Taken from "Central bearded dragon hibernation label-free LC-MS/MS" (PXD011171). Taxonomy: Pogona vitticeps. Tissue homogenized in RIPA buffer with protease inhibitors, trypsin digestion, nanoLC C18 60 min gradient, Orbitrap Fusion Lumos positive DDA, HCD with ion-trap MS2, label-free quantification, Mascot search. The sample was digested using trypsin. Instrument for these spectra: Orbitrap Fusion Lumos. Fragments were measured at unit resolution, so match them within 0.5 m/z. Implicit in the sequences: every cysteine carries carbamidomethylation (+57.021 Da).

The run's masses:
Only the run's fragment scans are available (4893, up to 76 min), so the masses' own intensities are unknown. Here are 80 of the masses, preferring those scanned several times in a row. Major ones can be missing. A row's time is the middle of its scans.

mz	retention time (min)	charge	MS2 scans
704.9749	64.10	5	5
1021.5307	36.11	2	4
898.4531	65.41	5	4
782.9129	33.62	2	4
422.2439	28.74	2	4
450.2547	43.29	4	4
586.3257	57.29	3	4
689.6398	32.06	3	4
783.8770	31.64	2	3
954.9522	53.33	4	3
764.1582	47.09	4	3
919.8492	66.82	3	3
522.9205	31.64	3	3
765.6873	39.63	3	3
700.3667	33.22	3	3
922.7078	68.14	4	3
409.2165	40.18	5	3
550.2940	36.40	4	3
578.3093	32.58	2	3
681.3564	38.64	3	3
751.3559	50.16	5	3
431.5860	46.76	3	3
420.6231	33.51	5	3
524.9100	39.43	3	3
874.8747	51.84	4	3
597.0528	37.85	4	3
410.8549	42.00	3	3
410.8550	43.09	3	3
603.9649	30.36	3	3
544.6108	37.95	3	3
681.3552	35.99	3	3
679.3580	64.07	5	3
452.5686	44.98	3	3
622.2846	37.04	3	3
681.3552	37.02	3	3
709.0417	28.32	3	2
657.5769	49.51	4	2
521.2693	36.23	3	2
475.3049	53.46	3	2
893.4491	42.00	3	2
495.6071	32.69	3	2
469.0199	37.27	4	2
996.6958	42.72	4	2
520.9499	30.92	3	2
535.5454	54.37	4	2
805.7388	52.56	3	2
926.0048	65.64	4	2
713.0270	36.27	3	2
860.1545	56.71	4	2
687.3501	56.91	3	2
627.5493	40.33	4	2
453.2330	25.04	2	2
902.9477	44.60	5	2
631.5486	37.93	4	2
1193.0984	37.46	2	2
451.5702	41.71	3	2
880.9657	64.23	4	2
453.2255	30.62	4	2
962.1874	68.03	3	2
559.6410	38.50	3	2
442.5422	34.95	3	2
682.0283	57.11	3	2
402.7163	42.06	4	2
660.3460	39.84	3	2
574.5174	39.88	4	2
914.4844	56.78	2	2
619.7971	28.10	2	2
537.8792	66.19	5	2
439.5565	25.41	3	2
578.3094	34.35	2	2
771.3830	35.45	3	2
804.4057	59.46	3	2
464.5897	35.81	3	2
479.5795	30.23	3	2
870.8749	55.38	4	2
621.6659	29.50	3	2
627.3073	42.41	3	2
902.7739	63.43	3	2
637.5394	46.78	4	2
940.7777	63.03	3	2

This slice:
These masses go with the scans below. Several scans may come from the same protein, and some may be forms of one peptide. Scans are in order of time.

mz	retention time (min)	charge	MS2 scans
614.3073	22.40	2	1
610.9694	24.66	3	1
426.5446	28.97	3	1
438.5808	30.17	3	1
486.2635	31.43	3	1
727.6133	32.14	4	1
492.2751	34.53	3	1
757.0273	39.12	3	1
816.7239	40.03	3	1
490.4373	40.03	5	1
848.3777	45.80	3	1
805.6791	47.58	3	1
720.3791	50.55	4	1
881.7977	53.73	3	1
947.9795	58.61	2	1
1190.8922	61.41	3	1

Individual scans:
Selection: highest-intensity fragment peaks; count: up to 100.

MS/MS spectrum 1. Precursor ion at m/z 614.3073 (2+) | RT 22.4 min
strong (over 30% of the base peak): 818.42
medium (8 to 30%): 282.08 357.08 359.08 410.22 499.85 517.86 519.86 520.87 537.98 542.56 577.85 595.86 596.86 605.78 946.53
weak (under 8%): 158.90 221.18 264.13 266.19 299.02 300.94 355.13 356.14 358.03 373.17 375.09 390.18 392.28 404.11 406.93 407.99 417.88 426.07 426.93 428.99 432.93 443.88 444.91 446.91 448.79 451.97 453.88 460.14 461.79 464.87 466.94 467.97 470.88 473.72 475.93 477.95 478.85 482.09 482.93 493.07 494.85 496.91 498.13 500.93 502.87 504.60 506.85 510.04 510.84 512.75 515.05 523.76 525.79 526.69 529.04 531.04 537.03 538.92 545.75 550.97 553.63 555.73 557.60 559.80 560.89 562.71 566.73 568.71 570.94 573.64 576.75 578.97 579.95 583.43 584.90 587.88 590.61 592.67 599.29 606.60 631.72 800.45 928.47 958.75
Annotated peaks: y3 = 390.18; y7 = 818.42; y8 = 946.53; y9^2 = 542.56; b3 = 282.08; b4 = 410.22; y7-18 = 800.45; y8-18 = 928.47; b3-18 = 264.13; b4-18 = 392.28
Candidate: SGHKPDSEKSR
Match confidence: near certain
From: Protein bassoon isoform X1 (BSN, A0ABM5FKL8)

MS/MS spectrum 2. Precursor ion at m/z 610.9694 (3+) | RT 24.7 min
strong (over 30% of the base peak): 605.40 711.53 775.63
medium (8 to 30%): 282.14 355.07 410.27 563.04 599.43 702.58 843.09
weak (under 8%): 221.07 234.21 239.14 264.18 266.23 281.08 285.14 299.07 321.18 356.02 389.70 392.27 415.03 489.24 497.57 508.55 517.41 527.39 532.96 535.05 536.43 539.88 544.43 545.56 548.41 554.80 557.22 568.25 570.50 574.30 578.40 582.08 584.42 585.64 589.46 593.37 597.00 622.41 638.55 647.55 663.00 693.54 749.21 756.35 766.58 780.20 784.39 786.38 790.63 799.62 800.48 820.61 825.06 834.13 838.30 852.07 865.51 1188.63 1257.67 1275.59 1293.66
Annotated peaks: y9^2 = 497.57; y12^2 = 663.00; y13^2 = 711.53; y14^2 = 775.63; y14^3 = 517.41; y15^3 = 563.04; y16^3 = 582.08; b3 = 282.14; b4 = 410.27; b7^2 = 355.07; b8 = 838.30; b15^2 = 799.62; b16^2 = 843.09; y13-18^2 = 702.58; y14-18^2 = 766.58; b3-18 = 264.18; b15-18^2 = 790.63; b16-18^2 = 834.13
Candidate: SGHKPDSEKSREATSSK
Match confidence: near certain
From: Protein bassoon isoform X1 (BSN, A0ABM5FKL8)

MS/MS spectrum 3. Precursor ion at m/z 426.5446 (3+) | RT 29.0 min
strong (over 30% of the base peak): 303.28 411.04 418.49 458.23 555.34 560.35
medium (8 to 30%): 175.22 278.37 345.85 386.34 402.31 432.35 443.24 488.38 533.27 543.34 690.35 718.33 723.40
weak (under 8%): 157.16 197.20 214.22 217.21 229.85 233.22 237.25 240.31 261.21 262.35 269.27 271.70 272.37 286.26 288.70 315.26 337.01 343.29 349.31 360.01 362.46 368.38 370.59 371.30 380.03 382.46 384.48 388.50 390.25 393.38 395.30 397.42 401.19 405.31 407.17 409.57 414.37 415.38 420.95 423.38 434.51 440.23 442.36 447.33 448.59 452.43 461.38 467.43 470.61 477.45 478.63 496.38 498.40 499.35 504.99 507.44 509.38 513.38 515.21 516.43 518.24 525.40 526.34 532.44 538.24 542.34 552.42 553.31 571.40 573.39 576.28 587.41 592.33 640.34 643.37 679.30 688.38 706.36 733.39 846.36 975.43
Annotated peaks: y1 = 175.22; y2 = 303.28; y3 = 432.35; y4 = 560.35; y5 = 723.40; y6^2 = 411.04; b2 = 214.22; b3 = 343.29; b4 = 458.23; b5 = 555.34; b5^2 = 278.37; b6 = 718.33; b7 = 846.36; b8 = 975.43; b8^2 = 488.38; y4-18 = 542.34; b4-18 = 440.23; a3 = 315.26; a6 = 690.35; y4-17 or b9-18^2 = 543.34
Candidate: GREDPYQEKR
Match confidence: near certain
From: Protein bassoon isoform X1 (BSN, A0ABM5FKL8)

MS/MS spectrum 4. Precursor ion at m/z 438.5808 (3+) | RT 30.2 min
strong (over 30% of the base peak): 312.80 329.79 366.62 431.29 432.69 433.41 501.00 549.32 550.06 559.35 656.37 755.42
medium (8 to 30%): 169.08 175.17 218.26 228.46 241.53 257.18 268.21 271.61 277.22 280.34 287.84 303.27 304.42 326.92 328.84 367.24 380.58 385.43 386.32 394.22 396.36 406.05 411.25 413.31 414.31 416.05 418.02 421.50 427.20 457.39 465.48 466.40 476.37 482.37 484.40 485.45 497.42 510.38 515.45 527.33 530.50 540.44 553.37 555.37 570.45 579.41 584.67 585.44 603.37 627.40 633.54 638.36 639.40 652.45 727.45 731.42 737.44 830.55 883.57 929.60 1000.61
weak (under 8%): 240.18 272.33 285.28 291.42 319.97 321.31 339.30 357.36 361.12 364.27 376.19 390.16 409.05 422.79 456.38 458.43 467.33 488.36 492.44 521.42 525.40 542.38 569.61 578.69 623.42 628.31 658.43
Annotated peaks: y1 = 175.17; y2 = 303.27; y3 = 431.29; y4 = 559.35; y4^2 = 280.34; y5 = 658.43; y5^2 = 329.79; y6^2 = 394.22; y8^2 = 515.45; b4 = 527.33; b5 = 656.37; b5^2 = 328.84; b6 = 755.42; b7 = 883.57; b9^2 = 570.45; y4-17 = 542.38; b2-17 = 268.21; b5-18 = 638.36; b6-18 = 737.44; b7-18^2 = 433.41; b8-18^2 = 497.42; a2 = 257.18; precursor-18^3 = 432.69
Candidate: QRLEEVKQQR
Match confidence: near certain
From: Protein bassoon isoform X1 (BSN, A0ABM5FKL8)

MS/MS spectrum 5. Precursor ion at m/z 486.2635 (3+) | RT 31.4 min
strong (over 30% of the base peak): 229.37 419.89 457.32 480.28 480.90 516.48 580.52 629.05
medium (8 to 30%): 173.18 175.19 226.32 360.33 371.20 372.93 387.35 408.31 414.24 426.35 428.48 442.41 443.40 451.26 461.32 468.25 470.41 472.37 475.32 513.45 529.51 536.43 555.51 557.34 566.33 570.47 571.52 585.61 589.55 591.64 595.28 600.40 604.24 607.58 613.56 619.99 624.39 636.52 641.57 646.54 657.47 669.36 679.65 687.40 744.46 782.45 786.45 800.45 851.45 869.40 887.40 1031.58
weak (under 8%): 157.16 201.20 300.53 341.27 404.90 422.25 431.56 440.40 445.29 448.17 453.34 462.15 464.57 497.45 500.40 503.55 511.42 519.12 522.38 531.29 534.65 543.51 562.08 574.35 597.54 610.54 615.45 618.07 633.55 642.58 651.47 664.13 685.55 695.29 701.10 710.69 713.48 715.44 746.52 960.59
Annotated peaks: y1 = 175.19; y3 = 360.33; y4 = 457.32; y4^2 = 229.37; y5 = 570.47; y6 = 657.47; y7 = 744.46; y7^2 = 372.93; y9 = 960.59; y9^2 = 480.90; y10 = 1031.58; y10^2 = 516.48; y11^2 = 580.52; y12^2 = 629.05; y12^3 = 419.89; b2 = 201.20; b4 = 426.35; b5 = 497.45; b7 = 713.48; b8 = 800.45; b9 = 887.40; b12^2 = 613.56; y1-18 = 157.16; b4-18 = 408.31; b6-18 = 566.33; b7-18 = 695.29; a2 = 173.18; b13^3 or y8-18^2 = 428.48
Candidate: EAPKASESSLPKGR
Match confidence: near certain
From: Protein bassoon isoform X1 (BSN, A0ABM5FKL8)

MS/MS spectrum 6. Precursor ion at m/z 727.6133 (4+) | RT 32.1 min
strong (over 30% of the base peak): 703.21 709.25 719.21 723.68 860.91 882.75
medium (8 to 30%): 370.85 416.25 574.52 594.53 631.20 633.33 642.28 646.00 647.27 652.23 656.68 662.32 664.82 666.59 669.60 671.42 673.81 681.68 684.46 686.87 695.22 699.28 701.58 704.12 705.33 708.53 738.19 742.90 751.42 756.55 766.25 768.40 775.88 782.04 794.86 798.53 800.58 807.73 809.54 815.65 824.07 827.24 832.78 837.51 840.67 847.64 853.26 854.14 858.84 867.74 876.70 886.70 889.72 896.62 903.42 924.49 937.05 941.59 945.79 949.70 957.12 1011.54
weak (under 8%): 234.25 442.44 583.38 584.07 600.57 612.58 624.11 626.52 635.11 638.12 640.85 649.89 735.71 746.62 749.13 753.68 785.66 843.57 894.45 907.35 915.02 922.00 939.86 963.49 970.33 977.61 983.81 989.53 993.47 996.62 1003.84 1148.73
Annotated peaks: y2 = 234.25; y9 = 837.51; y10 = 924.49; y11 = 1011.54; y16^2 = 807.73; y24^3 = 860.91; b6 = 684.46; b8 = 941.59; b10^2 = 583.38; b14^2 = 824.07; y11-18 = 993.47
Candidate: VTQHFAKESHEHSKLHSSATASSSVSK
Match confidence: near certain
From: Protein bassoon isoform X1 (BSN, A0ABM5FKL8)

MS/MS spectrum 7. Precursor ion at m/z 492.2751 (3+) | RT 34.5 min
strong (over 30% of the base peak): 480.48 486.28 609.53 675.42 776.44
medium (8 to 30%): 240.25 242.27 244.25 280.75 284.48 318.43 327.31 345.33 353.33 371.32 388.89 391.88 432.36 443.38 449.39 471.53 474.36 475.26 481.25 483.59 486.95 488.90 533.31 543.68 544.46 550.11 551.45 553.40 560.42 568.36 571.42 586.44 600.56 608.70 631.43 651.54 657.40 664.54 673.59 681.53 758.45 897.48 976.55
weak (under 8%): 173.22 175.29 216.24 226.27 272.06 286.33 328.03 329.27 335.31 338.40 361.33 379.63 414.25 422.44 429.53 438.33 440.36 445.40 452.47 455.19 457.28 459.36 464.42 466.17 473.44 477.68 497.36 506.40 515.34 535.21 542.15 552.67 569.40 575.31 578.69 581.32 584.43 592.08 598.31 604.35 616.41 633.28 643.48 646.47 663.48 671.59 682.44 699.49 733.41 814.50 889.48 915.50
Annotated peaks: y2 = 244.25; y3 = 345.33; y4 = 473.44; y5 = 560.42; y5^2 = 280.75; y6 = 675.42; y6^2 = 338.40; y7 = 776.44; y7^2 = 388.89; y8 = 889.48; y8^2 = 445.40; y9 = 976.55; y9^2 = 488.90; y11^2 = 609.53; y12^2 = 673.59; b3 = 371.32; b5 = 586.44; b6 = 699.49; b8 = 915.50; b11^2 = 616.41; y11-18^2 = 600.56; b5-18 = 568.36; b7-18^2 = 391.88; b8-18 = 897.48; b8-18^2 or y12^3 = 449.39; precursor-18^3 = 486.28
Candidate: EKLQSITDSKTPK
Match confidence: near certain
From: Protein bassoon isoform X1 (BSN, A0ABM5FKL8)

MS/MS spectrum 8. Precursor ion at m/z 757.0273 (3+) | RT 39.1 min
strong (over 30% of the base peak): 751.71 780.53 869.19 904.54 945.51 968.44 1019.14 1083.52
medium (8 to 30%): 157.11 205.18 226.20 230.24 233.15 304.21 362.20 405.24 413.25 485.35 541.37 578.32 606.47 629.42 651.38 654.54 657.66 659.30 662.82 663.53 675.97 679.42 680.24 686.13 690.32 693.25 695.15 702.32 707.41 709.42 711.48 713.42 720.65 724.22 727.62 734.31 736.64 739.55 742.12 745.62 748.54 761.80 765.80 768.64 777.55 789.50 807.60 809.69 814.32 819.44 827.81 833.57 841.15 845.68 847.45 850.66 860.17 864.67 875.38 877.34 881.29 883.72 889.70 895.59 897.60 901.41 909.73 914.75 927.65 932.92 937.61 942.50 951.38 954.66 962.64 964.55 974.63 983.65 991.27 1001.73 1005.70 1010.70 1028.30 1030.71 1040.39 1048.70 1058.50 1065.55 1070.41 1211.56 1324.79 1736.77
Annotated peaks: y3 = 362.20; y5 = 578.32; y6 = 709.42; y7 = 780.53; y9 = 968.44; y10 = 1083.52; y11 = 1211.56; y11^2 = 606.47; y12 = 1324.79; y12^2 = 662.82; y13^2 = 720.65; y16 = 1736.77; y16^2 = 869.19; y17^2 = 932.92; y18^2 = 983.65; y19^2 = 1019.14; b2 = 233.15; b3 = 304.21; b4 = 405.24; b9 = 945.51; b10 = 1058.50; b12^2 = 651.38; b13^2 = 695.15; b14^2 = 745.62; b18^2 = 954.66; a2 = 205.18
Candidate: TMATKPEADIKDSTAMSESQK
Match confidence: near certain
From: Protein bassoon isoform X1 (BSN, A0ABM5FKL8)

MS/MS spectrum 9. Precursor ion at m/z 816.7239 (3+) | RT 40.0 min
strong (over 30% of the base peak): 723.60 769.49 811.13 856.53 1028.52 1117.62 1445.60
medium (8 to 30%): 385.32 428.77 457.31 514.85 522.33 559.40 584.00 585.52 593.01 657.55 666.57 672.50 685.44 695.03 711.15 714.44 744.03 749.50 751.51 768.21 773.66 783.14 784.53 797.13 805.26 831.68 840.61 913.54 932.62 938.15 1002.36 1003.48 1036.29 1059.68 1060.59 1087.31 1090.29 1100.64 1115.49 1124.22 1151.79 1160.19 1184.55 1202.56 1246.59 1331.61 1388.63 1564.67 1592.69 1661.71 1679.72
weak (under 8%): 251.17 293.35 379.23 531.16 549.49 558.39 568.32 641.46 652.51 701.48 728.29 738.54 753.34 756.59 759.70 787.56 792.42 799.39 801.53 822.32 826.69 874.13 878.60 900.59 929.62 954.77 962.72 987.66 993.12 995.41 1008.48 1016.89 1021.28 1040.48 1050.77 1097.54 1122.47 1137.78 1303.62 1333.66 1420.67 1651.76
Annotated peaks: y5 = 585.52; y5^2 = 293.35; y6 = 672.50; y7 = 769.49; y7^2 = 385.32; y8 = 856.53; y8^2 = 428.77; y9 = 1003.48; y10 = 1060.59; y11 = 1117.62; y11^2 = 559.40; y12 = 1246.59; y13 = 1333.66; y14 = 1420.67; y14^2 = 711.15; y20^2 = 1090.29; b4 = 522.33; b5 = 685.44; b6 = 784.53; b7 = 913.54; b7^2 = 457.31; b8 = 1028.52; b8^2 = 514.85; b9 = 1115.49; b9^2 = 558.39; b10 = 1202.56; b11 = 1331.61; b11^2 = 666.57; b12 = 1388.63; b12^2 = 695.03; b13 = 1445.60; b13^2 = 723.60; b14 = 1592.69; b14^2 = 797.13; b15 = 1679.72; b15^2 = 840.61; b17^2 = 932.62; b21^2 = 1151.79; y5-17 = 568.32; y7-18 = 751.51; y11-17 = 1100.64; b9-18 = 1097.54; b10-18 = 1184.55; b11-18^2 = 657.55; b13-18^2 = 714.44; a3 = 379.23; b16^3 or b10-18^2 = 593.01; b21^3 or y15^2 = 768.21; precursor-18^3 = 811.13
Candidate: LRHDYVEDSSEGGFSPSPGRQK
Match confidence: near certain
From: Protein bassoon isoform X1 (BSN, A0ABM5FKL8)

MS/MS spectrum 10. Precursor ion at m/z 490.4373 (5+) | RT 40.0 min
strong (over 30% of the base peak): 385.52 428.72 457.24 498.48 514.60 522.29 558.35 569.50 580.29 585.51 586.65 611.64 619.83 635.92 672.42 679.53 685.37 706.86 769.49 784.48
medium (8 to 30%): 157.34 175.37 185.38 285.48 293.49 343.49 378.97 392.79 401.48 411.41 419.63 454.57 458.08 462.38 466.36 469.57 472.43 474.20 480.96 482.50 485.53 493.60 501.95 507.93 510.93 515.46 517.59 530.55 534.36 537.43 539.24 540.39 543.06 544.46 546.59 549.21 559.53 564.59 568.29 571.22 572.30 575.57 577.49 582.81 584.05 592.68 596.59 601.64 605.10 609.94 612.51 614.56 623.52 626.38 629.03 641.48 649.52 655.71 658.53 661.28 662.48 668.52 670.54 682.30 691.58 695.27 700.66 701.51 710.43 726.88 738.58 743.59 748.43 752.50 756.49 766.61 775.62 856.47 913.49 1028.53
Same neutral mass as scan 9, at another charge and at about the same time. Shared peaks include that scan's b7^2, b8, b9^2, y5, y6, y7, y7^2 and y8.
Annotated peaks: y5 = 585.51; y6 = 672.42; y7 = 769.49; y7^2 = 385.52; y8 = 856.47; b4 = 522.29; b5 = 685.37; b6 = 784.48; b6^2 = 392.79; b7 = 913.49; b7^2 = 457.24; b8 = 1028.53; b9^2 = 558.35; y7-17 = 752.50; a6 = 756.49; y5 isotope = 586.65
Candidate: LRHDYVEDSSEGGFSPSPGRQK
Match confidence: near certain
From: Protein bassoon isoform X1 (BSN, A0ABM5FKL8)

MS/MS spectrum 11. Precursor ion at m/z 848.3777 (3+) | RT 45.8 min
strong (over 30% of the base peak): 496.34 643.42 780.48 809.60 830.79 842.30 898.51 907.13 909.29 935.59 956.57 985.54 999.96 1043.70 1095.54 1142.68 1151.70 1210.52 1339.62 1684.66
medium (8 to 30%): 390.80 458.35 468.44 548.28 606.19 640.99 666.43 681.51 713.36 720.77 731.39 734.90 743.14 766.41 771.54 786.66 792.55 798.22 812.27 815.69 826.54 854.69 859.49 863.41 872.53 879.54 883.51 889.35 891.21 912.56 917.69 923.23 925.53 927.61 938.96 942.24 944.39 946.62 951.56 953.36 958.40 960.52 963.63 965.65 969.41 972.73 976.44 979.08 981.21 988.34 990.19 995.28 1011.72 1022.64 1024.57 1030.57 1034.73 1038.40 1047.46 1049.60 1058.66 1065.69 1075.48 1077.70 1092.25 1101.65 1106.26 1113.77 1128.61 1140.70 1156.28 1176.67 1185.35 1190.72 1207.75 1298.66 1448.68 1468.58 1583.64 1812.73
Annotated peaks: y4 = 496.34; y5 = 643.42; y6 = 780.48; y6^2 = 390.80; y7 = 909.29; y8 = 1038.40; y9 = 1095.54; y10 = 1210.52; y11 = 1339.62; y12 = 1468.58; y12^2 = 734.90; y13 = 1583.64; y13^2 = 792.55; y14 = 1684.66; y15 = 1812.73; y15^2 = 907.13; y16^2 = 956.57; y17^2 = 999.96; y18^2 = 1043.70; y20^2 = 1151.70; b4 = 458.35; b7 = 731.39; b8 = 859.49; b9 = 960.52; b10 = 1075.48; b13 = 1448.68; b18^2 = 1024.57; b19^2 = 1106.26; b21^2 = 1185.35; b7-18 = 713.36
Candidate: KITDSSVQTDEEDGEEHFYASR
Match confidence: near certain
From: Protein bassoon isoform X1 (BSN, A0ABM5FKL8)

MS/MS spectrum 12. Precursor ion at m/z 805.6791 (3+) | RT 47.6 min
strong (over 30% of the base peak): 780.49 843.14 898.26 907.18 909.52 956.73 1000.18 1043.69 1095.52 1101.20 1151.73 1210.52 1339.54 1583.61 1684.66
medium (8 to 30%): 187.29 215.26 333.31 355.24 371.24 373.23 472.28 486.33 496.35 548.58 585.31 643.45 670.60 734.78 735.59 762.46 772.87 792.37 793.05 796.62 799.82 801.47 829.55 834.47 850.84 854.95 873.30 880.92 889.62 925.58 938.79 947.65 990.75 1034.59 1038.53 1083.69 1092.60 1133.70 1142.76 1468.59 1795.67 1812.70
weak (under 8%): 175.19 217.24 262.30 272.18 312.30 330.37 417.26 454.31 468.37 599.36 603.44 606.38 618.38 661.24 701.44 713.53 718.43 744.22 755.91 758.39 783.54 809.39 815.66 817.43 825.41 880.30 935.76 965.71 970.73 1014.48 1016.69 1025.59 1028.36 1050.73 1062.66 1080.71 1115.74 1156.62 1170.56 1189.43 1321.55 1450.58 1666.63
Compared with scan 11, this peptide measures about 128.10 Da lighter. Shared peaks include scan 11's y13^2, y14, y15, y15^2, y16^2, y17^2, y18^2 and y20^2.
Annotated peaks: y1 = 175.19; y2 = 262.30; y3 = 333.31; y4 = 496.35; y5 = 643.45; y6 = 780.49; y7 = 909.52; y8 = 1038.53; y9 = 1095.52; y10 = 1210.52; y11 = 1339.54; y11^2 = 670.60; y12 = 1468.59; y12^2 = 734.78; y13 = 1583.61; y13^2 = 792.37; y14 = 1684.66; y14^2 = 843.14; y15 = 1812.70; y15^2 = 907.18; y16^2 = 956.73; y17^2 = 1000.18; y18^2 = 1043.69; y19^2 = 1101.20; y20^2 = 1151.73; b2 = 215.26; b4 = 417.26; y11-18 = 1321.55; y12-18 = 1450.58; y18-18^2 = 1034.59; b5-18 = 486.33; b6-18 = 585.31; b15-18^2 = 809.39; y16-18^2 or b9 = 947.65; precursor-18^3 = 799.82
Candidate: ITDSSVQTDEEDGEEHFYASR
Match confidence: near certain
From: Protein bassoon isoform X1 (BSN, A0ABM5FKL8)

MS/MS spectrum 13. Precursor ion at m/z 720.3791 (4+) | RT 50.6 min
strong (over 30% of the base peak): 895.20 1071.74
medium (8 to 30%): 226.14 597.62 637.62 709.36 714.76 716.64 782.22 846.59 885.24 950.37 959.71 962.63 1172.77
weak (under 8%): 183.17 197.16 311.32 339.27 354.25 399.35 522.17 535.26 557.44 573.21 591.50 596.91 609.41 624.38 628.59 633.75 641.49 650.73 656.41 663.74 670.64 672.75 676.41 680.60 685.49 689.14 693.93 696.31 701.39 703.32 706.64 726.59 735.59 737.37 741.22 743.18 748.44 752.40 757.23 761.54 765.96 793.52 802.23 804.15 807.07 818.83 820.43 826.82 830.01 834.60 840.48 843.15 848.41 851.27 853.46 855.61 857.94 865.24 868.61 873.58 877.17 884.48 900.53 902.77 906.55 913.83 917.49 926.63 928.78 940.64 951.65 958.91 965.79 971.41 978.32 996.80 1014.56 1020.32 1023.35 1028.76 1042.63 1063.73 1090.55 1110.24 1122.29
Annotated peaks: y10^2 = 637.62; y12^2 = 716.64; y14^2 = 846.59; y15^2 = 895.20; y18^2 = 1071.74; y18^3 = 714.76; y20^2 = 1172.77; y23^3 = 885.24; b3 = 226.14; b4 = 339.27; b6 = 535.26; b8 = 737.37; b9 = 834.60; b10 = 962.63; b11 = 1090.55; a8 or y18-17^3 = 709.36; y13^2 or y20^3 = 782.22; y16-18^2 or y16-17^2 = 950.37
Candidate: GAPLPVTTPQQPEMSAPQERQLPHLR
Match confidence: near certain
From: Protein bassoon isoform X1 (BSN, A0ABM5FKL8)

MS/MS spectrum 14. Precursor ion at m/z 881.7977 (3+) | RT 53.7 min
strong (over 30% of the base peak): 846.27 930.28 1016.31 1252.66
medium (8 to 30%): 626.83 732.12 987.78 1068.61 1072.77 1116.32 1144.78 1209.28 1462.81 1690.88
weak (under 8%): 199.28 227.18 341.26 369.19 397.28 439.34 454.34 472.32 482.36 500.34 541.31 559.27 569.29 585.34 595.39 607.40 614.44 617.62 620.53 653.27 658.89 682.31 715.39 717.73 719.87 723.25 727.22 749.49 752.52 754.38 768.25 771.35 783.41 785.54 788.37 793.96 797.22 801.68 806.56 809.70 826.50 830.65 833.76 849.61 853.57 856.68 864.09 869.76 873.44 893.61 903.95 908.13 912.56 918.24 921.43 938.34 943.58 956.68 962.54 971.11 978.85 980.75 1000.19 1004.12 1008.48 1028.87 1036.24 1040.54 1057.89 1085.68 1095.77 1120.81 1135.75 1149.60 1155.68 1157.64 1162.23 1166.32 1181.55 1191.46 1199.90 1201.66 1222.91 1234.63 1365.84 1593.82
Annotated peaks: y7 = 715.39; y10 = 1068.61; y11 = 1155.68; y12 = 1252.66; y12^2 = 626.83; y13 = 1365.84; y14 = 1462.81; y14^2 = 732.12; y15 = 1593.82; y16 = 1690.88; y16^2 = 846.27; y18^2 = 930.28; y19^2 = 987.78; y20^2 = 1016.31; y21^2 = 1072.77; y22^2 = 1116.32; y23^2 = 1144.78; y24^2 = 1209.28; b2 = 227.18; b8 = 785.54; b12 = 1181.55; y12-18 = 1234.63; b6-18 = 595.39; a2 = 199.28
Candidate: LLEGSLGDPAPMPLPSPKQTPTGSPR
Match confidence: near certain
From: Protein bassoon isoform X1 (BSN, A0ABM5FKL8)

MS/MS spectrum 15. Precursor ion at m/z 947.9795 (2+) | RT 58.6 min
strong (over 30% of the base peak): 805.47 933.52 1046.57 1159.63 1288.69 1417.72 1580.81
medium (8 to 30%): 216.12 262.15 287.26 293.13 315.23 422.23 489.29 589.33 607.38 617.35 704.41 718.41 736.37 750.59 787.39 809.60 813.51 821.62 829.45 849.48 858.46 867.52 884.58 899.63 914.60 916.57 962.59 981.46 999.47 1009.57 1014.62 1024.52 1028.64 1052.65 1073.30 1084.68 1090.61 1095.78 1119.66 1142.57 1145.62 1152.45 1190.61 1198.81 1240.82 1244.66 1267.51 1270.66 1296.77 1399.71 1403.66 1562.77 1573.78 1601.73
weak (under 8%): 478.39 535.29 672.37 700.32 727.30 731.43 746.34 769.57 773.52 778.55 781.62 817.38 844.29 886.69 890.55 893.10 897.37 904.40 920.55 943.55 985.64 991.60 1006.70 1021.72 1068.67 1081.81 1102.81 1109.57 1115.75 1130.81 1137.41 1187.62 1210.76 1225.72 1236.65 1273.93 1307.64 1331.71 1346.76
Annotated peaks: y2 = 262.15; y4 = 489.29; y5 = 617.35; y6 = 704.41; y7 = 805.47; y8 = 933.52; y9 = 1046.57; y10 = 1159.63; y11 = 1288.69; y12 = 1417.72; y13 = 1580.81; y16^2 = 904.40; b3 = 216.12; b4 = 315.23; b5 = 478.39; b6 = 607.38; b7 = 736.37; b8 = 849.48; b9 = 962.59; b10 = 1090.61; y7-18 = 787.39; y11-18 = 1270.66; y12-18 = 1399.71; y13-18 = 1562.77; b6-18 = 589.33; b7-18 = 718.41; a4 = 287.26
Candidate: SGAVYEEILQTSQNISR
Match confidence: near certain
From: Protein bassoon isoform X1 (BSN, A0ABM5FKL8)

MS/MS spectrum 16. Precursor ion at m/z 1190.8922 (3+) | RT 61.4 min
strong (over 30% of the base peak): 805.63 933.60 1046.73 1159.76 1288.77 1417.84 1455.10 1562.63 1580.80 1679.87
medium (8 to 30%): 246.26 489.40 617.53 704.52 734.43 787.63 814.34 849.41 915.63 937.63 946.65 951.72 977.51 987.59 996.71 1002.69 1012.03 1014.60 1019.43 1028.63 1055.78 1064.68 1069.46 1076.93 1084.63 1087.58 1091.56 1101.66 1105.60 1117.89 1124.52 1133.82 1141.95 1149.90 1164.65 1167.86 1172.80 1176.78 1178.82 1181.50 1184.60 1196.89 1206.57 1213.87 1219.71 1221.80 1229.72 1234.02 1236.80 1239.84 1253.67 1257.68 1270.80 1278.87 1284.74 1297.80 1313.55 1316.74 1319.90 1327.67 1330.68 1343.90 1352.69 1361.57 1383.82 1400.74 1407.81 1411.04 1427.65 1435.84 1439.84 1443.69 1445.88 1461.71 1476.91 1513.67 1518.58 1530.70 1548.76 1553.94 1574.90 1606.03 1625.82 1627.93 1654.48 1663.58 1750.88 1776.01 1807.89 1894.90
Compared with scan 15, the neutral mass is about 1675.71 Da heavier. Shared peaks include scan 15's y6, y7, y8, y9, y10, y11, y12 and y13.
Annotated peaks: y4 = 489.40; y5 = 617.53; y6 = 704.52; y7 = 805.63; y8 = 933.60; y9 = 1046.73; y10 = 1159.76; y11 = 1288.77; y12 = 1417.84; y13 = 1580.80; y14 = 1679.87; y15 = 1750.88; y16 = 1807.89; y17 = 1894.90; y18^2 = 1012.03; y19^2 = 1055.78; y21^2 = 1176.78; y22^2 = 1234.02; y23^2 = 1297.80; y26^2 = 1455.10; y28^2 = 1562.63; y29^2 = 1606.03; y30^2 = 1663.58; b2 = 246.26; b7 = 734.43; b8 = 849.41; b9 = 977.51; b10 = 1105.60; b11 = 1219.71; b13 = 1461.71; b14 = 1548.76; b22^2 = 1206.57; b24^2 = 1319.90; b25^2 = 1383.82; y8-18 = 915.63; y9-18 = 1028.63; y11-18 = 1270.80; b10-18 = 1087.58; b12-18 = 1330.68; b13-18 = 1443.69; b14-18 = 1530.70; b18-18^2 = 937.63; b18^2 or y25^3 = 946.65
Candidate: NMDSSQADQQNELSKSGAVYEEILQTSQNISR
Match confidence: near certain
From: Protein bassoon isoform X1 (BSN, A0ABM5FKL8)

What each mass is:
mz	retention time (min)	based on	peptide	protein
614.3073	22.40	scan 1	SGHKPDSEKSR	BSN
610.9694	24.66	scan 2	SGHKPDSEKSREATSSK	BSN
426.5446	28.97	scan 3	GREDPYQEKR	BSN
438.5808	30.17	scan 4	QRLEEVKQQR	BSN
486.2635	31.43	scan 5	EAPKASESSLPKGR	BSN
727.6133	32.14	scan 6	VTQHFAKESHEHSKLHSSATASSSVSK	BSN
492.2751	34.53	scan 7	EKLQSITDSKTPK	BSN
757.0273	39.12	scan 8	TMATKPEADIKDSTAMSESQK	BSN
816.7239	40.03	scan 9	LRHDYVEDSSEGGFSPSPGRQK	BSN
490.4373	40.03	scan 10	LRHDYVEDSSEGGFSPSPGRQK	BSN
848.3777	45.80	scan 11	KITDSSVQTDEEDGEEHFYASR	BSN
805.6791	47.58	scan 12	ITDSSVQTDEEDGEEHFYASR	BSN
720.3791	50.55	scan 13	GAPLPVTTPQQPEMSAPQERQLPHLR	BSN
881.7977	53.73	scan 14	LLEGSLGDPAPMPLPSPKQTPTGSPR	BSN
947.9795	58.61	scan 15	SGAVYEEILQTSQNISR	BSN
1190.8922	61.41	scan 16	NMDSSQADQQNELSKSGAVYEEILQTSQNISR	BSN

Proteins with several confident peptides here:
- Scans 1, 2, 3, 4, 5, 6, 7, 8, 9, 10, 11, 12, 13, 14, 15 and 16: 15 peptides of Protein bassoon isoform X1 (BSN, A0ABM5FKL8). These scans cover residues 490-515, 530-555, 587-621, 776-797, 840-856, 975-984, 1198-1229, 1248-1257, 1301-1327, 1409-1421 and 2622-2643 of its 4044 residues.